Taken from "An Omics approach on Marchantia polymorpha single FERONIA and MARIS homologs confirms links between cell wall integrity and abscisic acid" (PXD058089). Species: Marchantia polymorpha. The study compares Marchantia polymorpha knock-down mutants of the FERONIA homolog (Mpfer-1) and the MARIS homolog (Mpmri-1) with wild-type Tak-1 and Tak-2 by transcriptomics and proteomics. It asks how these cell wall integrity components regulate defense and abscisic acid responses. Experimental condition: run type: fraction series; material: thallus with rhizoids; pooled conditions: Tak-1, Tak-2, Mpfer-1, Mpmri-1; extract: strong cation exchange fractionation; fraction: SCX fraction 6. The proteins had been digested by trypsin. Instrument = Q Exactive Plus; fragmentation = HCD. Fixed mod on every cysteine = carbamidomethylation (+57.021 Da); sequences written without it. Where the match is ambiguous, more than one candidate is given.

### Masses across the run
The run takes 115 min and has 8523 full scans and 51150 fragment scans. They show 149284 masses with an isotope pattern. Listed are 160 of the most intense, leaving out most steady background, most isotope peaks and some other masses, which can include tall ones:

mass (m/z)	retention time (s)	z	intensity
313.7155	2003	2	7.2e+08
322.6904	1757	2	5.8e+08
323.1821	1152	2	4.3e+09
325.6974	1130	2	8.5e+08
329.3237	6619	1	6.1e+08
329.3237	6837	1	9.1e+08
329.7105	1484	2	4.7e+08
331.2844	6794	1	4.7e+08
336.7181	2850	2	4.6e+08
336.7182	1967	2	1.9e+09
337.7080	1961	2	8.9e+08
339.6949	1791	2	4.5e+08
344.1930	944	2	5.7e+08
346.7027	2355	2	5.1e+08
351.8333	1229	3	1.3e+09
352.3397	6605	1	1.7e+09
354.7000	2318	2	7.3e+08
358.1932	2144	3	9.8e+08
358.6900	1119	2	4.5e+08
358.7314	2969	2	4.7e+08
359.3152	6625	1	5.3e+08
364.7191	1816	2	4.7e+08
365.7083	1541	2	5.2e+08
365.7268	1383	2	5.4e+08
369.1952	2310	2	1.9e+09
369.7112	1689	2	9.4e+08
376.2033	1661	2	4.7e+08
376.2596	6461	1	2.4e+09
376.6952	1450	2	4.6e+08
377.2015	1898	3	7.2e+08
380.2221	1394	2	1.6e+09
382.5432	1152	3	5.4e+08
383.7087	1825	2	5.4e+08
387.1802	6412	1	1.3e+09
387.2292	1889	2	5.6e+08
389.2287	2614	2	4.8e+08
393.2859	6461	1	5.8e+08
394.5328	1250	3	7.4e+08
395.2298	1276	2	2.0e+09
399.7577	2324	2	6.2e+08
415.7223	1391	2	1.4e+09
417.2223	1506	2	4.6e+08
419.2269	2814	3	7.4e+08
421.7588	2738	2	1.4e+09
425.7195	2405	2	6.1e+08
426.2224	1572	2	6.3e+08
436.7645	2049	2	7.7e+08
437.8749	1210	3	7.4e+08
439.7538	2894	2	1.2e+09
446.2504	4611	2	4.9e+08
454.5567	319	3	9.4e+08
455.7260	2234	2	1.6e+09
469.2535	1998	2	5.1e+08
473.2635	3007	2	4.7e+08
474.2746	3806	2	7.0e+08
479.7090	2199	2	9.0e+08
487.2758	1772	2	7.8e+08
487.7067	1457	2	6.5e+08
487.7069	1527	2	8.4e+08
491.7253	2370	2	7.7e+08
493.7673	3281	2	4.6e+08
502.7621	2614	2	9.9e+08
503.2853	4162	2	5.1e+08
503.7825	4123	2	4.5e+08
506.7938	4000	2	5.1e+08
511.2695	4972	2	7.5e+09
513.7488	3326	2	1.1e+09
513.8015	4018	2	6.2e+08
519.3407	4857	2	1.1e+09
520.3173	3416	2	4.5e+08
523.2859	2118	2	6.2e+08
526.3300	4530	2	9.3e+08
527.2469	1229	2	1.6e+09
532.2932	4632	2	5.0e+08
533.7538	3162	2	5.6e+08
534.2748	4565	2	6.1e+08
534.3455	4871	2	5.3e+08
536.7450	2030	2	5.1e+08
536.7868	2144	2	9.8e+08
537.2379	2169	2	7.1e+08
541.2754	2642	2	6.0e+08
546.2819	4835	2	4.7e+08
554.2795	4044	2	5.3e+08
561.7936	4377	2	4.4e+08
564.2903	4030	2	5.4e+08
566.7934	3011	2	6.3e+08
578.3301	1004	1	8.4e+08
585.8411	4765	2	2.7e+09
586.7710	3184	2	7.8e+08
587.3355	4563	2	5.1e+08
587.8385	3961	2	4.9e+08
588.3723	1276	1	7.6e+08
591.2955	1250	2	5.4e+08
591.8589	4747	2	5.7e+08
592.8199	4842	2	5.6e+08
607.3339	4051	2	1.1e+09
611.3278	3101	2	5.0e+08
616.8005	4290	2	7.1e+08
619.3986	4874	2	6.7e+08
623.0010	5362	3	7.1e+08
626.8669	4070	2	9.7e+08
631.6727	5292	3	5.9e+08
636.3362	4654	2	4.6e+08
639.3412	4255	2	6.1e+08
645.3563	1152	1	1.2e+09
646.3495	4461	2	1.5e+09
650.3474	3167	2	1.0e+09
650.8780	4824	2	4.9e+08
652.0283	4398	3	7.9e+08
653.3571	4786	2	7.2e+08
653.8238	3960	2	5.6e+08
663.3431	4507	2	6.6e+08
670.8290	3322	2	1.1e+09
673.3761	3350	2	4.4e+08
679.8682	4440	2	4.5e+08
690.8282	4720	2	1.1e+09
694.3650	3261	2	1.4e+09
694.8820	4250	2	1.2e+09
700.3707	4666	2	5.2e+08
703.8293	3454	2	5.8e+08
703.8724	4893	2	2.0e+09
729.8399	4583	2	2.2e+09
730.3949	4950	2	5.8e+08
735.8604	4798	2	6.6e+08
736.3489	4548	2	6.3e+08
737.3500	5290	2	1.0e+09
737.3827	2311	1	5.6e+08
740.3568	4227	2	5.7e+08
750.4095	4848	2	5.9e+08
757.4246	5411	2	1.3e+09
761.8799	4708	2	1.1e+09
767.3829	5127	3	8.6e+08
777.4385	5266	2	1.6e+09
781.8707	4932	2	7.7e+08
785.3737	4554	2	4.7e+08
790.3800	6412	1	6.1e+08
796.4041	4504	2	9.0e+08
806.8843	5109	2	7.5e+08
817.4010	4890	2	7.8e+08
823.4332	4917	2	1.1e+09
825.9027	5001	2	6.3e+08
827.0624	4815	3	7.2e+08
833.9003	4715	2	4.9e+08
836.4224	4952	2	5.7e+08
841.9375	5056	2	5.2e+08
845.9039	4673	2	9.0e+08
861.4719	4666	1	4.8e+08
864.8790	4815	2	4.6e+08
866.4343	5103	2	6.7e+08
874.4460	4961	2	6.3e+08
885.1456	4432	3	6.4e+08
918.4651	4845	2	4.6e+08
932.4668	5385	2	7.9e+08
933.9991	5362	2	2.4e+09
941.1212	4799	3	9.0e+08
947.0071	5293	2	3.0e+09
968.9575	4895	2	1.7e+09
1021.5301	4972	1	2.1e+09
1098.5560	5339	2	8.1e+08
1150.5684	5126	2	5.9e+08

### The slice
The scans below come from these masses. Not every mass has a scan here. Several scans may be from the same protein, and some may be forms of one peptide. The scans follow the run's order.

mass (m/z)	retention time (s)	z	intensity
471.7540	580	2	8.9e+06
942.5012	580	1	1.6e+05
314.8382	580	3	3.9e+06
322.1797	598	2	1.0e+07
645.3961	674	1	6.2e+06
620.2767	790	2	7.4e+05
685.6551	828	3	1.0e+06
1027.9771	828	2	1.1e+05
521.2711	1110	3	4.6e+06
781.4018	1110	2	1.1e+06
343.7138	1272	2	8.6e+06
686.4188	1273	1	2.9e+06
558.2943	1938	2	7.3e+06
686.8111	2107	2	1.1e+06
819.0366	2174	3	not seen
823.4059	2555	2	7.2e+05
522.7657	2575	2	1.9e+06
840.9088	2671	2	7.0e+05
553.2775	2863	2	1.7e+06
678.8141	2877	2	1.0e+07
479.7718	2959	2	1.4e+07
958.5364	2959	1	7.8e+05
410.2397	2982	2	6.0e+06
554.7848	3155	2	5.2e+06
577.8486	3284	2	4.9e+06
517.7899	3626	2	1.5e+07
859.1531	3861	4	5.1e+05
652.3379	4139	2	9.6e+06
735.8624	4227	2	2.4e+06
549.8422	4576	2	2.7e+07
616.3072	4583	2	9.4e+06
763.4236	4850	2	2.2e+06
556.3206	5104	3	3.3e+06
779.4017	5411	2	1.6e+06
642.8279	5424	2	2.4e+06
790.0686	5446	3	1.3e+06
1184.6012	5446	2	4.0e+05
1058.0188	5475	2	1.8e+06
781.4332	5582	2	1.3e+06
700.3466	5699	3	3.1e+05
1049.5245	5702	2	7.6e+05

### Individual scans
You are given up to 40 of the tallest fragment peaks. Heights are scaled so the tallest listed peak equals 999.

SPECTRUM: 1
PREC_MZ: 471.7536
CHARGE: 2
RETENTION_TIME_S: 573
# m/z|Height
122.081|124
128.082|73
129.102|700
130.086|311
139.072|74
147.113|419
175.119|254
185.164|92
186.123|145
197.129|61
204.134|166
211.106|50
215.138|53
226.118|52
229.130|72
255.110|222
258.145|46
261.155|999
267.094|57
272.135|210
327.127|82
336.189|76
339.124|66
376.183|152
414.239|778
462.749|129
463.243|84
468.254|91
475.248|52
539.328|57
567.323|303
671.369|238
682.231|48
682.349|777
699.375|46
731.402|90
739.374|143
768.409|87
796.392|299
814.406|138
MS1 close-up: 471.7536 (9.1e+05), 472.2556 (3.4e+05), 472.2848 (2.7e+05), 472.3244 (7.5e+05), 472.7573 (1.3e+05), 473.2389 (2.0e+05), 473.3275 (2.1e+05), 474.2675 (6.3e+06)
Match: DRPVVDGGK
How sure: confident
Next best: none
Source protein: Pantoate--beta-alanine ligase (Mp_3g05500, A0AAF6AXQ0)
Peaks accounted for:
m/z 129.102: y1-H2O
m/z 130.086: y1-NH3
m/z 147.113: y1
m/z 186.123: y2-H2O
m/z 197.129: internal PV
m/z 204.134: y2
m/z 226.118: b4-NH3++
m/z 255.110: b2-NH3
m/z 261.155: y3
m/z 272.135: b2
m/z 336.189: y7++
m/z 376.183: y4
m/z 414.239: y8++
m/z 462.749: precursor-H2O++
m/z 463.243: precursor-NH3++
m/z 468.254: b4
m/z 475.248: y5
m/z 539.328: a5
m/z 567.323: b5
m/z 671.369: y7
m/z 682.349: b6
m/z 739.374: b7
m/z 796.392: b8

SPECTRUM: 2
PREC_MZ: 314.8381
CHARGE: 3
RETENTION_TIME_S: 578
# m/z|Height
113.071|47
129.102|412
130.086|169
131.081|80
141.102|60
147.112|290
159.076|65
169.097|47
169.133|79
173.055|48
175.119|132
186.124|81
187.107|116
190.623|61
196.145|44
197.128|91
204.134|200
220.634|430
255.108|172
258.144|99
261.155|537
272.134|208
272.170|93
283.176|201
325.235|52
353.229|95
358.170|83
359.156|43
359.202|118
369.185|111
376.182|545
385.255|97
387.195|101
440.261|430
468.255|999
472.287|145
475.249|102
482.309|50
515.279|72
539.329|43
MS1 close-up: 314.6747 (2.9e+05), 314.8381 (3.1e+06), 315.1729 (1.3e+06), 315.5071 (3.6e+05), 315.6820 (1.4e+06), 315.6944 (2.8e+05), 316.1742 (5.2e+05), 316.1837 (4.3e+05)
The same neutral mass as scan 1, at another charge and at about the same time. Recurring here: scan 1's b2, b4, y1, y2, y3, y4 and y5.
Match: DRPVVDGGK
How sure: confident
Next best: none
Source protein: Pantoate--beta-alanine ligase (Mp_3g05500, A0AAF6AXQ0)
Peaks accounted for:
m/z 129.102: y1-H2O
m/z 130.086: y1-NH3
m/z 131.081: y3++
m/z 147.112: y1
m/z 169.133: internal PV-CO
m/z 173.055: internal DG
m/z 186.124: y2-H2O
m/z 187.107: y2-NH3
m/z 197.128: internal PV
m/z 204.134: y2
m/z 255.108: b2-NH3
m/z 261.155: y3
m/z 272.134: b2
m/z 353.229: internal RPV
m/z 358.170: y4-H2O
m/z 359.156: y4-NH3
m/z 369.185: b3
m/z 376.182: y4
m/z 440.261: a4
m/z 468.255: b4
m/z 475.249: y5

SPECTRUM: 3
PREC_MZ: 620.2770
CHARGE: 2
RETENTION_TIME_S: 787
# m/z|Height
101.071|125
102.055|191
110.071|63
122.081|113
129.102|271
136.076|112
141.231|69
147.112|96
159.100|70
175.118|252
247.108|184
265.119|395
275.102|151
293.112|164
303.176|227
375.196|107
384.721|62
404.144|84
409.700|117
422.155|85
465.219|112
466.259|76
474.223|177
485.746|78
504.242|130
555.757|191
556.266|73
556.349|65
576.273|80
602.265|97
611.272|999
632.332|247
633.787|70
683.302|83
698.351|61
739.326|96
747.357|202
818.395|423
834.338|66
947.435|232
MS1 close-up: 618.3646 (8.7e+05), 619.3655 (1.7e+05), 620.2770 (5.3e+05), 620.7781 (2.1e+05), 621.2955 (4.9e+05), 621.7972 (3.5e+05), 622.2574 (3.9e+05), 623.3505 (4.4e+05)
Match: EYEADKEAER
How sure: confident
Next best: none
Source protein: RIC1 C-terminal alpha solenoid region domain-containing protein (Mp_5g05920, A0AAF6BFE6)
Peaks accounted for:
m/z 102.055: a1
m/z 136.076: imm(Y)
m/z 175.118: y1
m/z 265.119: a2
m/z 275.102: b2-H2O
m/z 293.112: b2
m/z 375.196: y3
m/z 404.144: b3-H2O
m/z 409.700: y7++
m/z 422.155: b3
m/z 465.219: y8-H2O++
m/z 474.223: y8++
m/z 504.242: y4
m/z 555.757: y9++
m/z 611.272: precursor-H2O++
m/z 632.332: y5
m/z 747.357: y6
m/z 818.395: y7
m/z 947.435: y8

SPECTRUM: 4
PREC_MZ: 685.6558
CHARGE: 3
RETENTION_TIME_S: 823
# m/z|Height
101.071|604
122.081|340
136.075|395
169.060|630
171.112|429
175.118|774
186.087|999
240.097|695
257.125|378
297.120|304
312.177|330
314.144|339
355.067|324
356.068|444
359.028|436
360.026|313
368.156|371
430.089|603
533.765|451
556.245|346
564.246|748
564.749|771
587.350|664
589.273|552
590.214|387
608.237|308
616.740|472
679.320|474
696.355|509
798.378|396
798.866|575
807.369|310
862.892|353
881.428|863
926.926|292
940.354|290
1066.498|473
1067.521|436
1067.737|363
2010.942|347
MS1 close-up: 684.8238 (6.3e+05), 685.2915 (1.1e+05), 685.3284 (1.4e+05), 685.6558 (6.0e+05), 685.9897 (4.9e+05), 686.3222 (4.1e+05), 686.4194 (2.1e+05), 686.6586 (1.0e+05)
Match: GQQQQQYQGQGQGQQAHR
How sure: confident
Next best: none
Source protein: non-specific serine/threonine protein kinase (AXG93_4170s1090, A0A176VL24)
Peaks accounted for:
m/z 101.071: imm(Q)
m/z 136.075: imm(Y)
m/z 169.060: b2-NH3
m/z 175.118: y1
m/z 186.087: b2
m/z 257.125: internal QQ
m/z 297.120: b3-NH3
m/z 312.177: y2
m/z 314.144: b3
m/z 533.765: y10++
m/z 589.273: y11-NH3++
m/z 679.320: y12++
m/z 696.355: y6
m/z 798.866: y14-NH3++
m/z 807.369: y14++
m/z 862.892: y15-NH3++
m/z 881.428: y8
m/z 926.926: y16-NH3++
m/z 1066.498: y10

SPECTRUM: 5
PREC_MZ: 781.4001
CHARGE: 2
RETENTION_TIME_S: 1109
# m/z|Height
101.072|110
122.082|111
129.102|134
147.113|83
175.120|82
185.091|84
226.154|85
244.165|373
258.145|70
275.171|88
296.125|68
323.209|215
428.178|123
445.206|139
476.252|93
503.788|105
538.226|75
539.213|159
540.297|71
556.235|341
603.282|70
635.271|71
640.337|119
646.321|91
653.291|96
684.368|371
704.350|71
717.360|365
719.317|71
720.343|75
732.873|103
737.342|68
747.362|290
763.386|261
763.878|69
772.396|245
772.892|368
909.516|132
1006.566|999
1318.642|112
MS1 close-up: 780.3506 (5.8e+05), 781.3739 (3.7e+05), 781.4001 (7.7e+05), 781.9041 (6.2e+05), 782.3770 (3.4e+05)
Match: PSENQPPKPGGQTPK
How sure: confident
Next best: none
Source protein: Protein kinase domain-containing protein (Mp_7g17560, A0AAF6C0T5)
Peaks accounted for:
m/z 101.072: imm(Q)
m/z 129.102: y1-H2O
m/z 147.113: y1
m/z 185.091: b2
m/z 226.154: y2-H2O
m/z 244.165: y2
m/z 296.125: b3-H2O
m/z 323.209: internal PPK
m/z 428.178: b4
m/z 503.788: y10++
m/z 538.226: b5-H2O
m/z 539.213: b5-NH3
m/z 556.235: b5
m/z 635.271: b6-H2O
m/z 653.291: b6
m/z 684.368: y7
m/z 732.873: y14++
m/z 772.396: precursor-H2O++
m/z 772.892: precursor-NH3++
m/z 909.516: y9
m/z 1006.566: y10
m/z 1318.642: b13

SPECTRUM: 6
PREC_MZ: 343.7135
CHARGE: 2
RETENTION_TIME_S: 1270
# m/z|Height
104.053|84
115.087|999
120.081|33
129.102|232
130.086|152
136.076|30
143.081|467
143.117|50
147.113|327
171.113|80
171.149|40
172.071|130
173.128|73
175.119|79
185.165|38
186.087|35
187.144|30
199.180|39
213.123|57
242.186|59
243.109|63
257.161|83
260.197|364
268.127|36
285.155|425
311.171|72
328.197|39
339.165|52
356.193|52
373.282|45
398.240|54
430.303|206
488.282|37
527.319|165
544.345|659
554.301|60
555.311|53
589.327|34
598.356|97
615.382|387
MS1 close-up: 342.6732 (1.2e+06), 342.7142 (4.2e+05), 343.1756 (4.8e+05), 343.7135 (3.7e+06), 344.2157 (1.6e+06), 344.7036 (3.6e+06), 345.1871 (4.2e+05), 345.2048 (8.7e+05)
Match: AANGLLK
How sure: confident
Next best: none
Source protein: AAA+ ATPase domain-containing protein (AXG93_2742s1000, A0A176VGT3)
Peaks accounted for:
m/z 115.087: a2
m/z 129.102: y1-H2O
m/z 130.086: y1-NH3
m/z 143.081: b2
m/z 143.117: internal GL-CO
m/z 147.113: y1
m/z 171.113: internal GL
m/z 172.071: internal NG
m/z 186.087: internal AN
m/z 242.186: y2-H2O
m/z 243.109: internal ANG
m/z 260.197: y2
m/z 285.155: internal NGL
m/z 356.193: internal ANGL
m/z 373.282: y3
m/z 398.240: internal NGLL
m/z 430.303: y4
m/z 527.319: y5-NH3
m/z 544.345: y5
m/z 598.356: y6-NH3
m/z 615.382: y6

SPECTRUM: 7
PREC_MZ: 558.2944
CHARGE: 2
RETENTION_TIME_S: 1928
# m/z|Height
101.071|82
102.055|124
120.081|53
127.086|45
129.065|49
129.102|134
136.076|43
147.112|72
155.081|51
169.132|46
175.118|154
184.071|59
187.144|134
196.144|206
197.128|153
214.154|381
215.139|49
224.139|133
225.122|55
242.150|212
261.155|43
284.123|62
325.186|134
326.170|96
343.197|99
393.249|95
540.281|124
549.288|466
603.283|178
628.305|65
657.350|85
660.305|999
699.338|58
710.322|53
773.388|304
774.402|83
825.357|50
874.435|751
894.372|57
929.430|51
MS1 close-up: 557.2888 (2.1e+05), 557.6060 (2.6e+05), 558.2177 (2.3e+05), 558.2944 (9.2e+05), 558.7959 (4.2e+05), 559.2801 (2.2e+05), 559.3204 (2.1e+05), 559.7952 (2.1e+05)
Match: QLTIGGGQGER
How sure: confident
Next best: none
Source protein: non-specific serine/threonine protein kinase (AXG93_4170s1090, A0A176VL24)
Peaks accounted for:
m/z 101.071: a1
m/z 102.055: imm(E)
m/z 175.118: y1
m/z 187.144: internal LT-CO
m/z 197.128: internal LT-H2O
m/z 214.154: a2
m/z 215.139: internal LT
m/z 224.139: b2-H2O
m/z 225.122: b2-NH3
m/z 242.150: b2
m/z 325.186: b3-H2O
m/z 326.170: b3-NH3
m/z 343.197: b3
m/z 549.288: precursor-H2O++
m/z 603.283: y6
m/z 660.305: y7
m/z 773.388: y8
m/z 874.435: y9

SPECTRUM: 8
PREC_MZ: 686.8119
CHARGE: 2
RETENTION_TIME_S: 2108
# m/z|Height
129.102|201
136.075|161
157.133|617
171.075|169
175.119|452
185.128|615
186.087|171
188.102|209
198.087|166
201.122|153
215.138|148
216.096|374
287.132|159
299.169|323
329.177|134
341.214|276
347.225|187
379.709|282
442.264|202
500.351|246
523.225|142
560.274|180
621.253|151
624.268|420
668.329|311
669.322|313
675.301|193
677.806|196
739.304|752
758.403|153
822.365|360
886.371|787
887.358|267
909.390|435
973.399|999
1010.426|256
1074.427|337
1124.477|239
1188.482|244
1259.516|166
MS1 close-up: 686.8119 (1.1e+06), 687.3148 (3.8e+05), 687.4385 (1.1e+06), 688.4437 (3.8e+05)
Match: IANTSFDTNM[+15.9949]SR
How sure: confident
Next best: none
Source protein: AAA+ ATPase domain-containing protein (AXG93_2742s1000, A0A176VGT3)
Peaks accounted for:
m/z 157.133: a2
m/z 175.119: y1
m/z 185.128: b2
m/z 186.087: internal AN
m/z 188.102: internal NT-CO
m/z 198.087: internal NT-H2O
m/z 216.096: internal NT
m/z 287.132: internal ANT
m/z 299.169: b3
m/z 523.225: y4
m/z 560.274: y5-CH4SO
m/z 621.253: y11-H2O++
m/z 624.268: y5
m/z 675.301: y6-CH4SO
m/z 677.806: precursor-H2O++
m/z 739.304: y6
m/z 822.365: y7-CH4SO
m/z 886.371: y7
m/z 973.399: y8
m/z 1074.427: y9
m/z 1188.482: y10
m/z 1259.516: y11

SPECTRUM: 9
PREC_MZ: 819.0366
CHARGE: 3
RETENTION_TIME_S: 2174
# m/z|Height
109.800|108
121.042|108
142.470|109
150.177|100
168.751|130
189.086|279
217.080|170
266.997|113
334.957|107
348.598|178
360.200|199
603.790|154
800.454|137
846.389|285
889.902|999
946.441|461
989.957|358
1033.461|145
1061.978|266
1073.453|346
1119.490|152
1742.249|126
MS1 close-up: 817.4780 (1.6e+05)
Match: SEDGSSISQQTETERPVSNSCR via the M+1 peak
How sure: fairly confident
Next best: none
Source protein: Uncharacterized protein (AXG93_3818s1290, A0A176VII8)
Peaks accounted for:
m/z 189.086: a2
m/z 217.080: b2
m/z 846.389: y14++
m/z 889.902: y15++
m/z 946.441: y16++
m/z 989.957: y17++
m/z 1033.461: y18++
m/z 1061.978: y19++
m/z 1119.490: y20++

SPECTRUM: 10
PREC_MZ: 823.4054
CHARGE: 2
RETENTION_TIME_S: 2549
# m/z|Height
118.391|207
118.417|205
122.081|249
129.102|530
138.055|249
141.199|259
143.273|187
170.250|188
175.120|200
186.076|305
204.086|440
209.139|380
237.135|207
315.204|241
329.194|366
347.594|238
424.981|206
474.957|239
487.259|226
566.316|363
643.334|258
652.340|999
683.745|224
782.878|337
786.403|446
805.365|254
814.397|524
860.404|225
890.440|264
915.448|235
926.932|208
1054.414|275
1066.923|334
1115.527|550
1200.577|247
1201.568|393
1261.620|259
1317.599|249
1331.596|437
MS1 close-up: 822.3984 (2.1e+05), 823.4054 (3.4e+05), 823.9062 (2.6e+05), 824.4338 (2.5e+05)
Match: KSVSEEAEGIESAPGR
How sure: fairly confident
Next best: none
Source protein: AAA+ ATPase domain-containing protein (AXG93_2742s1000, A0A176VGT3)
Peaks accounted for:
m/z 175.120: y1
m/z 315.204: b3
m/z 329.194: y3
m/z 487.259: y5
m/z 786.403: y8
m/z 814.397: precursor-H2O++
m/z 860.404: b8
m/z 915.448: y9
m/z 1115.527: y11
m/z 1317.599: b13
m/z 1331.596: y13

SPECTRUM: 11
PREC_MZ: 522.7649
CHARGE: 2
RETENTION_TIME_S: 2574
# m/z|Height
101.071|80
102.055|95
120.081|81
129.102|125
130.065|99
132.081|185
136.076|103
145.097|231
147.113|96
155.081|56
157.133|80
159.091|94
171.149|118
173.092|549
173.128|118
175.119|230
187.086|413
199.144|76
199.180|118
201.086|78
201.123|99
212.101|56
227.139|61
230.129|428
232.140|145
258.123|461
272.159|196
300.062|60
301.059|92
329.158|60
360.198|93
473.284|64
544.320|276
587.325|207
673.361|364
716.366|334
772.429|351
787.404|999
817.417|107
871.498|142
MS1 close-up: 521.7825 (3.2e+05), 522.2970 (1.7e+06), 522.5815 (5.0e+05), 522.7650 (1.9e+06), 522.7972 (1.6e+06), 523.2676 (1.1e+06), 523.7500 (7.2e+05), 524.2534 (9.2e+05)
Match: AWAENINAR
How sure: confident
Next best: none
Source protein: AAA+ ATPase domain-containing protein (AXG93_2742s1000, A0A176VGT3)
Peaks accounted for:
m/z 102.055: imm(E)
m/z 159.091: imm(W)
m/z 175.119: y1
m/z 230.129: a2
m/z 258.123: b2
m/z 329.158: b3
m/z 360.198: y3
m/z 473.284: y4
m/z 587.325: y5
m/z 716.366: y6
m/z 787.404: y7
Another precursor seems to contribute: TAVVEGLAQR/2 at m/z 522.30, with b2 173.092, b3 272.159, y5 544.320, y6 673.361, y7 772.429, y8 871.498

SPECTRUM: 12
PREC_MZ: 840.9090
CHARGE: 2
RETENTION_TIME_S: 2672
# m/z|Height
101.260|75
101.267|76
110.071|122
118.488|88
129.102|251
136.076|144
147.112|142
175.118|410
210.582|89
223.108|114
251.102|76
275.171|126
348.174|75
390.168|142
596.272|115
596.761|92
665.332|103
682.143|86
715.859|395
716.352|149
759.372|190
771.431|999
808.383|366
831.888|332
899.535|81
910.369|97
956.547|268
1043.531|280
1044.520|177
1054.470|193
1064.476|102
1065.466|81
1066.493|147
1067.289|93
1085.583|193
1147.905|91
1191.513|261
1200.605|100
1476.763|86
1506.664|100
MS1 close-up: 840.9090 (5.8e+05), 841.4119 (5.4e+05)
Match: YSTEDEGKPSIIADR
How sure: confident
Next best: none
Source protein: non-specific serine/threonine protein kinase (AXG93_4170s1090, A0A176VL24)
Peaks accounted for:
m/z 136.076: imm(Y)
m/z 175.118: y1
m/z 223.108: a2
m/z 251.102: b2
m/z 665.332: y12++
m/z 715.859: y13++
m/z 759.372: y14++
m/z 771.431: y7
m/z 831.888: precursor-H2O++
m/z 899.535: y8
m/z 910.369: b8
m/z 956.547: y9
m/z 1085.583: y10
m/z 1200.605: y11

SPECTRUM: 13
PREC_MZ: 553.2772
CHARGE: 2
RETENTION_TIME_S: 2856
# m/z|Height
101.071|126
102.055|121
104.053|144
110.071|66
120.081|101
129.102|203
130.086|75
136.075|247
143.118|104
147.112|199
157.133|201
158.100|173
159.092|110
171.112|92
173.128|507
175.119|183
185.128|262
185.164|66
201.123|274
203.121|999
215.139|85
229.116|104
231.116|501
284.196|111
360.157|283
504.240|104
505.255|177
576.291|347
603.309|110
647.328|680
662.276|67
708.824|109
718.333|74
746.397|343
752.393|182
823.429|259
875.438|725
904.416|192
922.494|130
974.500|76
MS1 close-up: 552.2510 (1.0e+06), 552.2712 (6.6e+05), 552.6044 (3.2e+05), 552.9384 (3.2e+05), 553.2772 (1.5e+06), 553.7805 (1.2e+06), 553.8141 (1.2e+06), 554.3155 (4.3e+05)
Match: MVEVAAACVR
How sure: confident
Next best: none
Source protein: non-specific serine/threonine protein kinase (AXG93_4170s1090, A0A176VL24)
Peaks accounted for:
m/z 102.055: imm(E)
m/z 104.053: imm(M)
m/z 143.118: internal VA-CO
m/z 171.112: internal VA
m/z 175.119: y1
m/z 201.123: internal VE-CO
m/z 203.121: a2
m/z 229.116: internal VE
m/z 231.116: b2
m/z 360.157: b3
m/z 505.255: y4
m/z 576.291: y5
m/z 647.328: y6
m/z 746.397: y7
m/z 875.438: y8
m/z 974.500: y9

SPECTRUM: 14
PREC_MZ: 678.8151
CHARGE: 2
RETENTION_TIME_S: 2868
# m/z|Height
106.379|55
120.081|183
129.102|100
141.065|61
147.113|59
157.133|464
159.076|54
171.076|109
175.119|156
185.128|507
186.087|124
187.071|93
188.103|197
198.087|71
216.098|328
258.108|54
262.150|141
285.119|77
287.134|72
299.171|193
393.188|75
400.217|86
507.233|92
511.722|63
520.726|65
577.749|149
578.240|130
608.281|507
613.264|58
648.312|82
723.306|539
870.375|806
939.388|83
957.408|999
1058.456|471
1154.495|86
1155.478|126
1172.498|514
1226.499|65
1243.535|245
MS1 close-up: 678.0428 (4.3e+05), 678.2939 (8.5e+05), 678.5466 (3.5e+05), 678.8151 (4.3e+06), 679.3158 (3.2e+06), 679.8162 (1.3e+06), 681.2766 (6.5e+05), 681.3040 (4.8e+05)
Against scan 8, the neutral mass is about 15.99 Da lighter. Recurring here: scan 8's b2, b3 and y1. Moved by the same mass: scan 8's y4 to 507.233, y5 to 608.281, y6 to 723.306, y7 to 870.375, y8 to 957.408.
Match: IANTSFDTNMSR
How sure: confident
Next best: none
Source protein: AAA+ ATPase domain-containing protein (AXG93_2742s1000, A0A176VGT3)
Peaks accounted for:
m/z 120.081: imm(F)
m/z 157.133: a2
m/z 175.119: y1
m/z 185.128: b2
m/z 186.087: internal AN
m/z 188.103: internal NT-CO
m/z 198.087: internal NT-H2O
m/z 216.098: internal NT
m/z 262.150: y2
m/z 287.134: internal ANT
m/z 299.171: b3
m/z 393.188: y3
m/z 400.217: b4
m/z 507.233: y4
m/z 520.726: y9-H2O++
m/z 577.749: y10-H2O++
m/z 578.240: y10-NH3++
m/z 608.281: y5
m/z 613.264: y11-H2O++
m/z 723.306: y6
m/z 870.375: y7
m/z 957.408: y8
m/z 1058.456: y9
m/z 1154.495: y10-H2O
m/z 1155.478: y10-NH3
m/z 1172.498: y10
m/z 1226.499: y11-NH3
m/z 1243.535: y11

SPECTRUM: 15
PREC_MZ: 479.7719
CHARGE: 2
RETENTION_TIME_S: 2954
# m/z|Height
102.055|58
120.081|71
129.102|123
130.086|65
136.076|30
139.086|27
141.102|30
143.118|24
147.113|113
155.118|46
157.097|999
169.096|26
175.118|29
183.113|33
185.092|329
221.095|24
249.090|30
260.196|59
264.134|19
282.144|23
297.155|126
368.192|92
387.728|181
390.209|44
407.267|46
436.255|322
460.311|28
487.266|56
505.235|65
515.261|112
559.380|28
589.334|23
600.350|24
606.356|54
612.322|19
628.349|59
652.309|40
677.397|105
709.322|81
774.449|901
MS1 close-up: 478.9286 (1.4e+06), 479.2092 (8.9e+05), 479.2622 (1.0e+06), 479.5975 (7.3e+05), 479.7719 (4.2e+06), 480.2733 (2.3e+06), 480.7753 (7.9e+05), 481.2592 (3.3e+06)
Match: SPPAQAFLK
How sure: confident
Next best: none
Source protein: AAA+ ATPase domain-containing protein (AXG93_2742s1000, A0A176VGT3)
Peaks accounted for:
m/z 120.081: imm(F)
m/z 129.102: y1-H2O
m/z 130.086: y1-NH3
m/z 141.102: internal PA-CO
m/z 147.113: y1
m/z 157.097: a2
m/z 169.096: internal PA
m/z 185.092: b2
m/z 260.196: y2
m/z 264.134: b3-H2O
m/z 282.144: b3
m/z 297.155: internal PAQ
m/z 368.192: internal PAQA
m/z 387.728: y7++
m/z 407.267: y3
m/z 436.255: y8++
m/z 515.261: internal PAQAF
m/z 589.334: y5-NH3
m/z 606.356: y5
m/z 628.349: internal PAQAFL
m/z 677.397: y6
m/z 774.449: y7

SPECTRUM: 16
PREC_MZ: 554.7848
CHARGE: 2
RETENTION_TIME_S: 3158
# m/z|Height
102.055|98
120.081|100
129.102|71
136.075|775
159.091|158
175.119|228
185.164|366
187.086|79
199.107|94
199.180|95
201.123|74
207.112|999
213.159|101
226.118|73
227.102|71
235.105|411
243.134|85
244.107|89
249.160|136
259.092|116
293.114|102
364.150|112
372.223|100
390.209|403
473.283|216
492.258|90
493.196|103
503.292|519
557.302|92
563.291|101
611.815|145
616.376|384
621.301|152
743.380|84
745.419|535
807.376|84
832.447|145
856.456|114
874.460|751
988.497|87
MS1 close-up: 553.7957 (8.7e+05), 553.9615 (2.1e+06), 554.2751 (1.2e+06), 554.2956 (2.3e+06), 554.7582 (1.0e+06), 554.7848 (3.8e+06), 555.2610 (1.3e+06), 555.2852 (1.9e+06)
Match: AYEEILSQR
How sure: confident
Next best: none
Source protein: Tyrosinase copper-binding domain-containing protein (AXG93_4027s1110, A0A176W5U5)
Peaks accounted for:
m/z 102.055: imm(E)
m/z 136.075: imm(Y)
m/z 175.119: y1
m/z 201.123: internal LS
m/z 207.112: a2
m/z 235.105: b2
m/z 243.134: internal EI
m/z 259.092: internal EE
m/z 293.114: internal YE
m/z 364.150: b3
m/z 390.209: y3
m/z 493.196: b4
m/z 503.292: y4
m/z 616.376: y5
m/z 745.419: y6
m/z 856.456: y7-H2O
m/z 874.460: y7

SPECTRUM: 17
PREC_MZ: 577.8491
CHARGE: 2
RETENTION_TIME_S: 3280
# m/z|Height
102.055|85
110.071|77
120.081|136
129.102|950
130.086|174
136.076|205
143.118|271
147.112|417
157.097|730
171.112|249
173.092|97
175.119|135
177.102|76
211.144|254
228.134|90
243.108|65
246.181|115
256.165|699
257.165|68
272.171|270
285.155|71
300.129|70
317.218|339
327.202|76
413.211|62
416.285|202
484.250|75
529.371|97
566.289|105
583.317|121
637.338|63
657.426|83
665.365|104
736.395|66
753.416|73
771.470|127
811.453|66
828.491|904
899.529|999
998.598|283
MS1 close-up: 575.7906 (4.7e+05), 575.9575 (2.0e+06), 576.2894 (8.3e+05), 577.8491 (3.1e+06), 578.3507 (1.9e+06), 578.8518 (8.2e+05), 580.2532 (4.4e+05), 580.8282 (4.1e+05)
Match: GVVAGNQLVAVK
How sure: confident
Next best: none
Source protein: non-specific serine/threonine protein kinase (AXG93_4170s1090, A0A176VL24)
Peaks accounted for:
m/z 129.102: a2
m/z 130.086: y1-NH3
m/z 143.118: internal VA-CO
m/z 147.112: y1
m/z 157.097: b2
m/z 171.112: internal VA
m/z 228.134: internal VAG
m/z 243.108: internal NQ
m/z 246.181: y2
m/z 256.165: b3
m/z 300.129: internal GNQ
m/z 317.218: y3
m/z 327.202: b4
m/z 413.211: internal GNQL
m/z 416.285: y4
m/z 529.371: y5
m/z 657.426: y6
m/z 771.470: y7
m/z 828.491: y8
m/z 899.529: y9
m/z 998.598: y10

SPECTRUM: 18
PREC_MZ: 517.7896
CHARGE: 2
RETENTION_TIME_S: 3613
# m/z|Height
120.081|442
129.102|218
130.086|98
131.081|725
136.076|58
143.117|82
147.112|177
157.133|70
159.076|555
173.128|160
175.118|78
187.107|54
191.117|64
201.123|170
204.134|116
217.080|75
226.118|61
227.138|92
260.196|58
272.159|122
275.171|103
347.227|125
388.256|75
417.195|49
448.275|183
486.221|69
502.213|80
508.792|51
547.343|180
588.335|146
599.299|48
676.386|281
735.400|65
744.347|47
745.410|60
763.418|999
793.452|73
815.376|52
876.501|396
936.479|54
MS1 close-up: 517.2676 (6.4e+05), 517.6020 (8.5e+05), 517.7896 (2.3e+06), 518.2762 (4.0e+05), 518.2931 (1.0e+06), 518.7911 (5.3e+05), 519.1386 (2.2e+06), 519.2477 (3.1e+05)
Match: SALSEVTSIK
How sure: confident
Next best: none
Source protein: AAA+ ATPase domain-containing protein (AXG93_2742s1000, A0A176VGT3)
Peaks accounted for:
m/z 129.102: y1-H2O
m/z 130.086: y1-NH3
m/z 131.081: a2
m/z 147.112: y1
m/z 159.076: b2
m/z 173.128: internal LS-CO
m/z 201.123: internal LS
m/z 217.080: internal SE
m/z 260.196: y2
m/z 272.159: b3
m/z 347.227: y3
m/z 417.195: internal SEVT
m/z 448.275: y4
m/z 547.343: y5
m/z 676.386: y6
m/z 745.410: y7-H2O
m/z 763.418: y7
m/z 876.501: y8

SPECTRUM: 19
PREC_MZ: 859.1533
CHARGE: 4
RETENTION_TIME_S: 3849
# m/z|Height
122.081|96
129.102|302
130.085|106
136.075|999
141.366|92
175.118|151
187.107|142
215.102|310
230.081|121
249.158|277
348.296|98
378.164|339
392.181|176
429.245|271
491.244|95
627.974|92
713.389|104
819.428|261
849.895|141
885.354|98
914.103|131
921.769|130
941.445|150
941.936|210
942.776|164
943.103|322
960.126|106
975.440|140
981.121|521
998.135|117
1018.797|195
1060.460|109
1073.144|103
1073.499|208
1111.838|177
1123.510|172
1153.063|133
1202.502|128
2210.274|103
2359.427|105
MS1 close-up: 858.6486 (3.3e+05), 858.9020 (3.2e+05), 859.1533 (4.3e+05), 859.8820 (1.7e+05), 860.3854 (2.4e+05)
Match: VDYLDSGEM[+15.9949]TPKPTPPPPYKGDGGGMNGGAPGAGK via the M+2 peak
How sure: tentative
Next best: none
Source protein: non-specific serine/threonine protein kinase (AXG93_4170s1090, A0A176VL24), if the peptide is right
Peaks accounted for:
m/z 129.102: y1-H2O
m/z 130.085: y1-NH3
m/z 136.075: imm(Y)
m/z 187.107: a2
m/z 215.102: b2
m/z 378.164: b3
m/z 392.181: internal DYL
m/z 429.245: y5
m/z 491.244: b4
m/z 627.974: y21+++
m/z 941.445: y21++
m/z 942.776: y30+++
m/z 943.103: y30+++ M+1
m/z 981.121: y31+++
m/z 1018.797: y32+++
m/z 1153.063: y25++
m/z 1202.502: y15

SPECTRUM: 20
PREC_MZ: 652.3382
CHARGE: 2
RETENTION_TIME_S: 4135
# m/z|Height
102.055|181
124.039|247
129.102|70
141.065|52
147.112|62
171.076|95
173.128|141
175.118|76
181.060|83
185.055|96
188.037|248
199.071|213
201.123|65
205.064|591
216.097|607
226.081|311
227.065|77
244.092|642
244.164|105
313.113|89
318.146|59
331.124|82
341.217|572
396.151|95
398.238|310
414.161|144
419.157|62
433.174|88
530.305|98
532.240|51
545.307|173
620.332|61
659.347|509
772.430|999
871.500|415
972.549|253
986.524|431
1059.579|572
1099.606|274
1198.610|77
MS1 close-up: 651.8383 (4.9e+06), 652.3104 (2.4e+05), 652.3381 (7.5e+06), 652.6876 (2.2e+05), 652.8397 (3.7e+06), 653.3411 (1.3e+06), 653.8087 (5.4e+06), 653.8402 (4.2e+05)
Match: GM[+15.9949]IDVIEQNIR
How sure: confident
Next best: none
Source protein: Sulfate ABC transporter substrate-binding protein (Mp_4g19280, A0AAF6BBJ3)
Peaks accounted for:
m/z 102.055: imm(E)
m/z 141.065: b2-CH4SO
m/z 175.118: y1
m/z 205.064: b2
m/z 318.146: b3
m/z 433.174: b4
m/z 530.305: y4
m/z 532.240: b5
m/z 620.332: precursor-CH4SO++
m/z 659.347: y5
m/z 772.430: y6
m/z 871.500: y7
m/z 986.524: y8
m/z 1099.606: y9

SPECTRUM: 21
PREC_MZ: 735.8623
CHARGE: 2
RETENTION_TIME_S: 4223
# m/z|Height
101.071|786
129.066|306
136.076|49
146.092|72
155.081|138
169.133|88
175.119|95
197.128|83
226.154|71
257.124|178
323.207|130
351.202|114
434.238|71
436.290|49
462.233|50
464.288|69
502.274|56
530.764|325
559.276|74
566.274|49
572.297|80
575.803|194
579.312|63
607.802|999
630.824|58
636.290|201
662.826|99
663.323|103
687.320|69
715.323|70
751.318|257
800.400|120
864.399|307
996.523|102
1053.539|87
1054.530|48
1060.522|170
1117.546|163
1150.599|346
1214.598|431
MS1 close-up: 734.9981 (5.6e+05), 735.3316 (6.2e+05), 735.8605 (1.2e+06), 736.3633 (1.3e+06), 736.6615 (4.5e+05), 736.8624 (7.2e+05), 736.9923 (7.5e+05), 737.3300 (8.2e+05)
Match: GAQPGPVLDWM[+15.9949]QR
How sure: confident
Next best: none
Source protein: Protein kinase domain-containing protein (Mp_7g17560, A0AAF6C0T5)
Peaks accounted for:
m/z 101.071: a2
m/z 129.066: b2
m/z 155.081: internal PG
m/z 169.133: internal PV-CO
m/z 175.119: y1
m/z 197.128: internal PV
m/z 257.124: b3
m/z 351.202: internal PGPV
m/z 464.288: internal PGPVL
m/z 530.764: y8++
m/z 559.276: y9++
m/z 572.297: y4-CH4SO
m/z 575.803: y10-CH4SO++
m/z 579.312: internal PGPVLD
m/z 607.802: y10++
m/z 636.290: y4
m/z 662.826: y11-H2O++
m/z 663.323: y11-NH3++
m/z 687.320: y5-CH4SO
m/z 751.318: y5
m/z 800.400: y6-CH4SO
m/z 864.399: y6
m/z 996.523: y8-CH4SO
m/z 1053.539: y9-CH4SO
m/z 1060.522: y8
m/z 1117.546: y9
m/z 1150.599: y10-CH4SO
m/z 1214.598: y10

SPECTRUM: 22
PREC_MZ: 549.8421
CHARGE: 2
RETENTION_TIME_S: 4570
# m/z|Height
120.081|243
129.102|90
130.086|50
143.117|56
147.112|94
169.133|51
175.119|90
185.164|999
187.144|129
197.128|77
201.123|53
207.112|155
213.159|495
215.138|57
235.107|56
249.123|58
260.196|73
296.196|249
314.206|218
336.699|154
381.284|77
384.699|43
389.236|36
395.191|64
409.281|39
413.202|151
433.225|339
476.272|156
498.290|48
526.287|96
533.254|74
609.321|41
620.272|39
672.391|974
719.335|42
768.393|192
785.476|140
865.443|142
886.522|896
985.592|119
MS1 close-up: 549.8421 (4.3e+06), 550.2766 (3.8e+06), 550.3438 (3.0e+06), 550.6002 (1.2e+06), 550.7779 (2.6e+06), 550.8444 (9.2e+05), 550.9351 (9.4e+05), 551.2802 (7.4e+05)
Match: IVTLPVSELK
How sure: confident
Next best: none
Source protein: AAA+ ATPase domain-containing protein (AXG93_2742s1000, A0A176VGT3)
Peaks accounted for:
m/z 129.102: y1-H2O
m/z 130.086: y1-NH3
m/z 147.112: y1
m/z 169.133: internal PV-CO
m/z 185.164: a2
m/z 187.144: internal TL-CO
m/z 197.128: internal PV
m/z 201.123: internal VT
m/z 213.159: b2
m/z 215.138: internal TL
m/z 260.196: y2
m/z 296.196: b3-H2O
m/z 314.206: b3
m/z 336.699: y6++
m/z 389.236: y3
m/z 409.281: b4-H2O
m/z 413.202: internal PVSE
m/z 476.272: y4
m/z 526.287: internal PVSEL
m/z 672.391: y6
m/z 785.476: y7
m/z 886.522: y8
m/z 985.592: y9

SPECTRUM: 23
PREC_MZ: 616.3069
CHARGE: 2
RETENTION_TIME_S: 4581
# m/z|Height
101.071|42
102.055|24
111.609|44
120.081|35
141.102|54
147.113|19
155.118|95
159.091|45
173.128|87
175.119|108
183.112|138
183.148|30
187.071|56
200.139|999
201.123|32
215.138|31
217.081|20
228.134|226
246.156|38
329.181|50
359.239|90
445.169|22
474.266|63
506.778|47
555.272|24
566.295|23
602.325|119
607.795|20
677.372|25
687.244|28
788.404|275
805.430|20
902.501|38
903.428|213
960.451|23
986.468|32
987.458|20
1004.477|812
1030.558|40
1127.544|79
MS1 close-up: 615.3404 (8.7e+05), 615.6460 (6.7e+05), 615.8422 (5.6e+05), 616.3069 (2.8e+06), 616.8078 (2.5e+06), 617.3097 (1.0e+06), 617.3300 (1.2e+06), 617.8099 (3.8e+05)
Match: NITDWQDLAR
How sure: confident
Next best: none
Source protein: Sulfate ABC transporter substrate-binding protein (Mp_4g19280, A0AAF6BBJ3)
Peaks accounted for:
m/z 101.071: imm(Q)
m/z 159.091: imm(W)
m/z 175.119: y1
m/z 200.139: a2
m/z 215.138: internal IT
m/z 217.081: internal TD
m/z 228.134: b2
m/z 246.156: y2
m/z 329.181: b3
m/z 359.239: y3
m/z 474.266: y4
m/z 602.325: y5
m/z 607.795: precursor-NH3++
m/z 788.404: y6
m/z 903.428: y7
m/z 987.458: y8-NH3
m/z 1004.477: y8

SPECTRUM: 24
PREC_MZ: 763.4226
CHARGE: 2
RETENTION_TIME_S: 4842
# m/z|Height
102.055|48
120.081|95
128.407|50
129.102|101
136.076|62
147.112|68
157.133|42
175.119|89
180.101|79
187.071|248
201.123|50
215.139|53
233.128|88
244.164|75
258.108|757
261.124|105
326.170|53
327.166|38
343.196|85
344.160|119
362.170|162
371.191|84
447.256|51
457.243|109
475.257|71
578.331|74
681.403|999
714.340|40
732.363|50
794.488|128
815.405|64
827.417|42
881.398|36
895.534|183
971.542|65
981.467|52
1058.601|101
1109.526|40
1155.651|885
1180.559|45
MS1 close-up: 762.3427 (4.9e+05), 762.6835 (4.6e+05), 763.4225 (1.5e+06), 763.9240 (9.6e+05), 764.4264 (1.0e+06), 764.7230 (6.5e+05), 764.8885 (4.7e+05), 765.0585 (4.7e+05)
Match: GEALPYTIPPVNVR
How sure: confident
Next best: none
Source protein: Sulfate ABC transporter substrate-binding protein (Mp_4g19280, A0AAF6BBJ3)
Peaks accounted for:
m/z 102.055: imm(E)
m/z 136.076: imm(Y)
m/z 175.119: y1
m/z 187.071: b2
m/z 215.139: internal TI
m/z 233.128: internal PY-CO
m/z 258.108: b3
m/z 261.124: internal PY
m/z 343.196: a4
m/z 344.160: internal PYT-H2O
m/z 362.170: internal PYT
m/z 371.191: b4
m/z 475.257: internal LPYT
m/z 578.331: y10++
m/z 681.403: y6
m/z 714.340: b7-H2O
m/z 794.488: y7
m/z 895.534: y8
m/z 1058.601: y9
m/z 1155.651: y10

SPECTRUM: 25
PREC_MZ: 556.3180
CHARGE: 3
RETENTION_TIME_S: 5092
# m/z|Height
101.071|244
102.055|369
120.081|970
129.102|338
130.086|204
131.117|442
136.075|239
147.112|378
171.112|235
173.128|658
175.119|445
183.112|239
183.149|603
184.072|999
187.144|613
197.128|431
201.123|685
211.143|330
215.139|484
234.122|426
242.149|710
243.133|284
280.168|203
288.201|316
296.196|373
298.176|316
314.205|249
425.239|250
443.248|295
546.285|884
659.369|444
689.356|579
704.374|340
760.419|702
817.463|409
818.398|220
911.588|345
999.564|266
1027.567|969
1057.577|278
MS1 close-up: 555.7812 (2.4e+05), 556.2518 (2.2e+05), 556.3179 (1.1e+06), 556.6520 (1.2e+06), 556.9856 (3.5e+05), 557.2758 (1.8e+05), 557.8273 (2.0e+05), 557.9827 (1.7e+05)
Match: LQPISAPSITIEELR
How sure: confident
Next best: none
Source protein: Protein kinase domain-containing protein (Mp_7g17560, A0AAF6C0T5)
Peaks accounted for:
m/z 101.071: imm(Q)
m/z 102.055: imm(E)
m/z 175.119: y1
m/z 242.149: b2
m/z 288.201: y2
m/z 298.176: internal PIS
m/z 546.285: y4
m/z 659.369: y5
m/z 760.419: y6
m/z 1057.577: y9

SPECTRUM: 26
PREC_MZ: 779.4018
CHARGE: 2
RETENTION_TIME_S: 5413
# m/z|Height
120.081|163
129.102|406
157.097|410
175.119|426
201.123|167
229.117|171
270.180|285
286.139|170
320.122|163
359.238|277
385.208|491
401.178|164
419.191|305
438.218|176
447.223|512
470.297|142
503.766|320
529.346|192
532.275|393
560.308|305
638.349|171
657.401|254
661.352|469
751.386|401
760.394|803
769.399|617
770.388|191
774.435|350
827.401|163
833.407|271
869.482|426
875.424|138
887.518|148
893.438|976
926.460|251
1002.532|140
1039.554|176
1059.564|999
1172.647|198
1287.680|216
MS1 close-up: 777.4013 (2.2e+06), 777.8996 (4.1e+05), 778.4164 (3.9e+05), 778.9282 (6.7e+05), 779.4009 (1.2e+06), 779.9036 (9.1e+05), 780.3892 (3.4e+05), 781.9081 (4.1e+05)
Match: DAAM[+15.9949]LLVYQDVFR via the M+1 peak
How sure: doubtful
Next best: none
Source protein: AAA+ ATPase domain-containing protein (AXG93_2742s1000, A0A176VGT3), if the peptide is right
Peaks accounted for:
m/z 120.081: imm(F)
m/z 175.119: y1
m/z 827.401: y6
m/z 875.424: b8-H2O
m/z 893.438: b8
m/z 926.460: y7
m/z 1039.554: y8

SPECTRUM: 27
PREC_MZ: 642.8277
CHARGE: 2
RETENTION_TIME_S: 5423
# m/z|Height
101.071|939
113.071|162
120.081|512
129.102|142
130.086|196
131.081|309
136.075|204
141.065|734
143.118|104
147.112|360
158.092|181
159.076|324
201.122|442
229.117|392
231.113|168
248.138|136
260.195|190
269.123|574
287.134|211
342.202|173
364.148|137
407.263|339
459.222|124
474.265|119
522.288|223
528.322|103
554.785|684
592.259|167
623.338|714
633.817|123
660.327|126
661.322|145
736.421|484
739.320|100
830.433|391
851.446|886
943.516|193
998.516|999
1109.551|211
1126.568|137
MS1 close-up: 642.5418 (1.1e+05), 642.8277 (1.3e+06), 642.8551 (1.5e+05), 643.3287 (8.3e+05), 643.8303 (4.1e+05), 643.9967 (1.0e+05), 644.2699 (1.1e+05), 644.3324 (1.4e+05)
Match: GTQFDITDFLK
How sure: confident
Next best: none
Source protein: RIC1 C-terminal alpha solenoid region domain-containing protein (Mp_5g05920, A0AAF6BFE6)
Peaks accounted for:
m/z 101.071: imm(Q)
m/z 120.081: imm(F)
m/z 129.102: y1-H2O
m/z 130.086: y1-NH3
m/z 131.081: a2
m/z 141.065: b2-H2O
m/z 147.112: y1
m/z 159.076: b2
m/z 260.195: y2
m/z 269.123: b3-H2O
m/z 287.134: b3
m/z 364.148: internal TDF
m/z 407.263: y3
m/z 522.288: y4
m/z 554.785: y9-H2O++
m/z 623.338: y5
m/z 633.817: precursor-H2O++
m/z 736.421: y6
m/z 851.446: y7
m/z 998.516: y8
m/z 1109.551: y9-NH3
m/z 1126.568: y9
Another precursor seems to contribute: DILLGLADGLER/2 at m/z 642.86, with b2 229.117, b3 342.202, y4 474.265, y6 660.327, y8 830.433, y9 943.516

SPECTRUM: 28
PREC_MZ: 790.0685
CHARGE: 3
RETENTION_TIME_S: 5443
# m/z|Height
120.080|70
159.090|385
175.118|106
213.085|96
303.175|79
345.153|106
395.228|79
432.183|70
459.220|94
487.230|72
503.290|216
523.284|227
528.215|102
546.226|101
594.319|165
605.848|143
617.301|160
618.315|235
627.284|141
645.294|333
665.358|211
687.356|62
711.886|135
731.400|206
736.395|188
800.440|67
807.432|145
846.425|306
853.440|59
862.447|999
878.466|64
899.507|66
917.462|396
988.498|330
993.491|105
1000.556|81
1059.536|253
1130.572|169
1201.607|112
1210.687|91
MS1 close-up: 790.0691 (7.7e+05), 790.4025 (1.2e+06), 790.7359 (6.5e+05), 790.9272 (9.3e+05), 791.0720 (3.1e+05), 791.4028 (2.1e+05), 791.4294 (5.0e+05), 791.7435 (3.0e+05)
Match: SAWSGGVPPSLQAAAAADLDSLQR
How sure: confident
Next best: none
Source protein: AAA+ ATPase domain-containing protein (AXG93_2742s1000, A0A176VGT3)
Peaks accounted for:
m/z 159.090: imm(W)
m/z 175.118: y1
m/z 303.175: y2
m/z 345.153: b3
m/z 395.228: internal PPSL
m/z 432.183: b4
m/z 503.290: y4
m/z 523.284: internal PPSLQ
m/z 528.215: b6-H2O
m/z 546.226: b6
m/z 594.319: internal PPSLQA
m/z 617.301: a7
m/z 618.315: y5
m/z 627.284: b7-H2O
m/z 645.294: b7
m/z 731.400: y6
m/z 846.425: y7
m/z 853.440: y17-H2O++
m/z 862.447: y17++
m/z 917.462: y8
m/z 988.498: y9
m/z 1059.536: y10
m/z 1130.572: y11
m/z 1201.607: y12

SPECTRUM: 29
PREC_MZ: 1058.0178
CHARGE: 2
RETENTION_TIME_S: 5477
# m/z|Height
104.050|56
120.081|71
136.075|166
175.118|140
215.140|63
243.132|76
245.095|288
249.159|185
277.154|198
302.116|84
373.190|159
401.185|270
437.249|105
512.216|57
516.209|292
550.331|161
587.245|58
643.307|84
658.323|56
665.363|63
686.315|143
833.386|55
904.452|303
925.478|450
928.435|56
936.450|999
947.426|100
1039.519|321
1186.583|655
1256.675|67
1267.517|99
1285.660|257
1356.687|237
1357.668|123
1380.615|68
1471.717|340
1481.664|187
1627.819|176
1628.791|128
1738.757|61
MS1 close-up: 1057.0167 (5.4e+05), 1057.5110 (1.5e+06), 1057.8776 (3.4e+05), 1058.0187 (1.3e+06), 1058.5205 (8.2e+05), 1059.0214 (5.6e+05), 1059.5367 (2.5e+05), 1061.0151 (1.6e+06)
Match: LEPM[+15.9949]GVDAVFNPYDLYVR via the M+1 peak
How sure: fairly confident
Next best: none
Source protein: Pantoate--beta-alanine ligase (Mp_3g05500, A0AAF6AXQ0)
Peaks accounted for:
m/z 104.050: imm(M)
m/z 120.081: imm(F)
m/z 136.075: imm(Y)
m/z 175.118: y1
m/z 215.140: a2
m/z 243.132: b2
m/z 245.095: internal PM[+15.9949]
m/z 249.159: internal LY-CO
m/z 277.154: internal LY
m/z 302.116: internal PM[+15.9949]G
m/z 401.185: internal PM[+15.9949]GV
m/z 437.249: y3
m/z 516.209: internal PM[+15.9949]GVD
m/z 550.331: y4
m/z 587.245: internal PM[+15.9949]GVDA
m/z 643.307: b6
m/z 665.363: y5
m/z 904.452: y16-CH4SO++
m/z 925.478: y7
m/z 928.435: b9
m/z 936.450: y16++
m/z 1039.519: y8
m/z 1186.583: y9
m/z 1285.660: y10
m/z 1356.687: y11
m/z 1471.717: y12
m/z 1627.819: y14

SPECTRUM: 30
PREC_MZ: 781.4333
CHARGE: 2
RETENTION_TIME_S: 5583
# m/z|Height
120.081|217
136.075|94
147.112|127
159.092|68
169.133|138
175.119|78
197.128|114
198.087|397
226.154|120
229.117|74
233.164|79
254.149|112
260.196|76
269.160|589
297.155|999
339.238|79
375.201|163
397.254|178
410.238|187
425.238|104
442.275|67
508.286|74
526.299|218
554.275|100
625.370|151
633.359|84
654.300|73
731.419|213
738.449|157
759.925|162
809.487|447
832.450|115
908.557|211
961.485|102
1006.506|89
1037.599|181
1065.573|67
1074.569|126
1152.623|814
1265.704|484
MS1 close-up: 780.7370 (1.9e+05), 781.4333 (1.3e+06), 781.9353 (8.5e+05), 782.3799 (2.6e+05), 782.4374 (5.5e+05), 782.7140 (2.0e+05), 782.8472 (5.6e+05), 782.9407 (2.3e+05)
Match: LFNIIEPDVAVFGK
How sure: fairly confident
Next best: none
Source protein: Pantoate--beta-alanine ligase (Mp_3g05500, A0AAF6AXQ0)
Peaks accounted for:
m/z 120.081: imm(F)
m/z 147.112: y1
m/z 233.164: a2
m/z 375.201: b3
m/z 832.450: y8
m/z 961.485: y9
m/z 1074.569: y10

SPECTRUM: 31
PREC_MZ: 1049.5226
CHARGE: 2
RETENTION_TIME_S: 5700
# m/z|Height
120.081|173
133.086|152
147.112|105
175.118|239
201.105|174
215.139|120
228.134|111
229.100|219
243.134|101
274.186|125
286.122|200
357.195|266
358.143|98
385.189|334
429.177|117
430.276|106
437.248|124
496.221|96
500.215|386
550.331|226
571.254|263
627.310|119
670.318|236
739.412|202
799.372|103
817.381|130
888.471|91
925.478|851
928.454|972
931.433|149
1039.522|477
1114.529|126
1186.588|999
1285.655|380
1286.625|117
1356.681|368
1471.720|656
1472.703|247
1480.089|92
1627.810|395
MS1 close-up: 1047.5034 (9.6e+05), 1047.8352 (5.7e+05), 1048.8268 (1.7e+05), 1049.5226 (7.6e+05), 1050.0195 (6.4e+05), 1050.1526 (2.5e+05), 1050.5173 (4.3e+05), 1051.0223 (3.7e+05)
Match: LEPMGVDAVFNPYDLYVR
How sure: confident
Next best: none
Source protein: Pantoate--beta-alanine ligase (Mp_3g05500, A0AAF6AXQ0)
Peaks accounted for:
m/z 120.081: imm(F)
m/z 175.118: y1
m/z 201.105: internal PM-CO
m/z 215.139: a2
m/z 229.100: internal PM
m/z 243.134: b2
m/z 274.186: y2
m/z 286.122: internal PMG
m/z 358.143: internal EPM
m/z 385.189: internal PMGV
m/z 437.248: y3
m/z 500.215: internal PMGVD
m/z 550.331: y4
m/z 571.254: internal PMGVDA
m/z 627.310: b6
m/z 925.478: y7
m/z 928.454: y16++
m/z 1039.522: y8
m/z 1186.588: y9
m/z 1285.655: y10
m/z 1356.681: y11
m/z 1471.720: y12
m/z 1627.810: y14

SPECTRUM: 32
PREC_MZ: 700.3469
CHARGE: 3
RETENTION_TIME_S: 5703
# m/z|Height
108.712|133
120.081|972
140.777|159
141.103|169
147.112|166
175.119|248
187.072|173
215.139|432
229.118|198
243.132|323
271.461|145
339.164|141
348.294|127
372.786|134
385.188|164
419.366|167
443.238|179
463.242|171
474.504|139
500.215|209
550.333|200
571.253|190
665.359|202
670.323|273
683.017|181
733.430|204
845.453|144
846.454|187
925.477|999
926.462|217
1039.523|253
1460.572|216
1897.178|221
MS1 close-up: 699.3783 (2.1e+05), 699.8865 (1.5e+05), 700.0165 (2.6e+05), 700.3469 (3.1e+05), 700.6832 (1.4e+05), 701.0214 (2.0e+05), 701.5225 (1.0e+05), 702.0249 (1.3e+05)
Match: LEPMGVDAVFNPYDLYVR via the M+1 peak
How sure: fairly confident
Next best: none
Source protein: Pantoate--beta-alanine ligase (Mp_3g05500, A0AAF6AXQ0)
Peaks accounted for:
m/z 120.081: imm(F)
m/z 175.119: y1
m/z 187.072: internal DA
m/z 215.139: a2
m/z 229.118: internal DL
m/z 243.132: b2
m/z 385.188: internal PMGV
m/z 463.242: y7++
m/z 500.215: internal PMGVD
m/z 550.333: y4
m/z 571.253: internal PMGVDA
m/z 665.359: y5
m/z 925.477: y7
m/z 1039.523: y8

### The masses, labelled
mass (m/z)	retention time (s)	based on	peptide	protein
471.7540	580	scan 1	DRPVVDGGK	Pantoate--beta-alanine ligase (A0AAF6AXQ0)
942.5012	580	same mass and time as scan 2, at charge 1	DRPVVDGGK	Pantoate--beta-alanine ligase (A0AAF6AXQ0)
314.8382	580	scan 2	DRPVVDGGK	Pantoate--beta-alanine ligase (A0AAF6AXQ0)
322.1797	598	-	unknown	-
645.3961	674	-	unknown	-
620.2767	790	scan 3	EYEADKEAER	RIC1 C-terminal alpha solenoid region domain-containing protein (A0AAF6BFE6)
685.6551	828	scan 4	GQQQQQYQGQGQGQQAHR	non-specific serine/threonine protein kinase (A0A176VL24)
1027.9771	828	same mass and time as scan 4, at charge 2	GQQQQQYQGQGQGQQAHR	non-specific serine/threonine protein kinase (A0A176VL24)
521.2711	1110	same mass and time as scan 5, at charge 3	PSENQPPKPGGQTPK	Protein kinase domain-containing protein (A0AAF6C0T5)
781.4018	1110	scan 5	PSENQPPKPGGQTPK	Protein kinase domain-containing protein (A0AAF6C0T5)
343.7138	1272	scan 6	AANGLLK	AAA+ ATPase domain-containing protein (A0A176VGT3)
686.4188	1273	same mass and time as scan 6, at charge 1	AANGLLK	AAA+ ATPase domain-containing protein (A0A176VGT3)
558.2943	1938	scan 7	QLTIGGGQGER	non-specific serine/threonine protein kinase (A0A176VL24)
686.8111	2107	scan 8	IANTSFDTNM[+15.9949]SR	AAA+ ATPase domain-containing protein (A0A176VGT3)
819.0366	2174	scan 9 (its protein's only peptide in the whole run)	SEDGSSISQQTETERPVSNSCR via the M+1 peak	Uncharacterized protein (A0A176VII8) (rests on one peptide)
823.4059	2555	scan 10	KSVSEEAEGIESAPGR	AAA+ ATPase domain-containing protein (A0A176VGT3)
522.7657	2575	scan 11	AWAENINAR	AAA+ ATPase domain-containing protein (A0A176VGT3)
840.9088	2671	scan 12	YSTEDEGKPSIIADR	non-specific serine/threonine protein kinase (A0A176VL24)
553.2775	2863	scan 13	MVEVAAACVR	non-specific serine/threonine protein kinase (A0A176VL24)
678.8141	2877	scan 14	IANTSFDTNMSR	AAA+ ATPase domain-containing protein (A0A176VGT3)
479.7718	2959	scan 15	SPPAQAFLK	AAA+ ATPase domain-containing protein (A0A176VGT3)
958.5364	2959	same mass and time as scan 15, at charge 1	SPPAQAFLK	AAA+ ATPase domain-containing protein (A0A176VGT3)
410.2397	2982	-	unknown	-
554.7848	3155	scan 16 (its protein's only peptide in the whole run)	AYEEILSQR	Tyrosinase copper-binding domain-containing protein (A0A176W5U5) (rests on one peptide)
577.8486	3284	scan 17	GVVAGNQLVAVK	non-specific serine/threonine protein kinase (A0A176VL24)
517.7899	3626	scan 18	SALSEVTSIK	AAA+ ATPase domain-containing protein (A0A176VGT3)
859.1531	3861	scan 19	VDYLDSGEM[+15.9949]TPKPTPPPPYKGDGGGMNGGAPGAGK via the M+2 peak (uncertain)	non-specific serine/threonine protein kinase (A0A176VL24), if the peptide is right
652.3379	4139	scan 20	GM[+15.9949]IDVIEQNIR	Sulfate ABC transporter substrate-binding protein (A0AAF6BBJ3)
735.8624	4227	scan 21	GAQPGPVLDWM[+15.9949]QR	Protein kinase domain-containing protein (A0AAF6C0T5)
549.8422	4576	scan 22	IVTLPVSELK	AAA+ ATPase domain-containing protein (A0A176VGT3)
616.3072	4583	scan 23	NITDWQDLAR	Sulfate ABC transporter substrate-binding protein (A0AAF6BBJ3)
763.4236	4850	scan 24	GEALPYTIPPVNVR	Sulfate ABC transporter substrate-binding protein (A0AAF6BBJ3)
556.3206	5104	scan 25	LQPISAPSITIEELR	Protein kinase domain-containing protein (A0AAF6C0T5)
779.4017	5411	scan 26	DAAM[+15.9949]LLVYQDVFR via the M+1 peak (only a guess)	AAA+ ATPase domain-containing protein (A0A176VGT3), if the peptide is right
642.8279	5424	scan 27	GTQFDITDFLK	RIC1 C-terminal alpha solenoid region domain-containing protein (A0AAF6BFE6)
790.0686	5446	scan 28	SAWSGGVPPSLQAAAAADLDSLQR	AAA+ ATPase domain-containing protein (A0A176VGT3)
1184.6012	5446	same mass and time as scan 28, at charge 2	SAWSGGVPPSLQAAAAADLDSLQR	AAA+ ATPase domain-containing protein (A0A176VGT3)
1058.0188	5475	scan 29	LEPM[+15.9949]GVDAVFNPYDLYVR via the M+1 peak	Pantoate--beta-alanine ligase (A0AAF6AXQ0)
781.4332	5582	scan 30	LFNIIEPDVAVFGK	Pantoate--beta-alanine ligase (A0AAF6AXQ0)
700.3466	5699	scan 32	LEPMGVDAVFNPYDLYVR via the M+1 peak	Pantoate--beta-alanine ligase (A0AAF6AXQ0)
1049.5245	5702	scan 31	LEPMGVDAVFNPYDLYVR	Pantoate--beta-alanine ligase (A0AAF6AXQ0)

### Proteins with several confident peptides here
- Scans 1, 2, 29, 30, 31 and 32: 3 peptides of Pantoate--beta-alanine ligase (Mp_3g05500, A0AAF6AXQ0). These scans cover residues 85-111 and 161-174 of its 304 residues.
- Scans 3 and 27: 2 peptides of RIC1 C-terminal alpha solenoid region domain-containing protein (Mp_5g05920, A0AAF6BFE6). These scans cover residues 944-953 and 1006-1016 of its 1127 residues.
- Scans 4, 7, 12, 13 and 17: 5 peptides of non-specific serine/threonine protein kinase (AXG93_4170s1090, A0A176VL24). These scans cover residues 217-239, 448-457, 559-576 and 706-720 of its 725 residues. Scan 19 may belong here too.
- Scans 5, 21 and 25: 3 peptides of Protein kinase domain-containing protein (Mp_7g17560, A0AAF6C0T5). These scans cover residues 39-68 and 166-178 of its 369 residues.
- Scans 6, 8, 10, 11, 14, 15, 18, 22 and 28: 8 peptides of AAA+ ATPase domain-containing protein (AXG93_2742s1000, A0A176VGT3). These scans cover residues 99-105, 119-127, 188-211, 284-299, 415-424, 428-437, 608-619 and 628-636 of its 649 residues. Scan 26 may belong here too.
- Scans 20, 23 and 24: 3 peptides of Sulfate ABC transporter substrate-binding protein (Mp_4g19280, A0AAF6BBJ3). These scans cover residues 258-267, 357-370 and 453-463 of its 469 residues.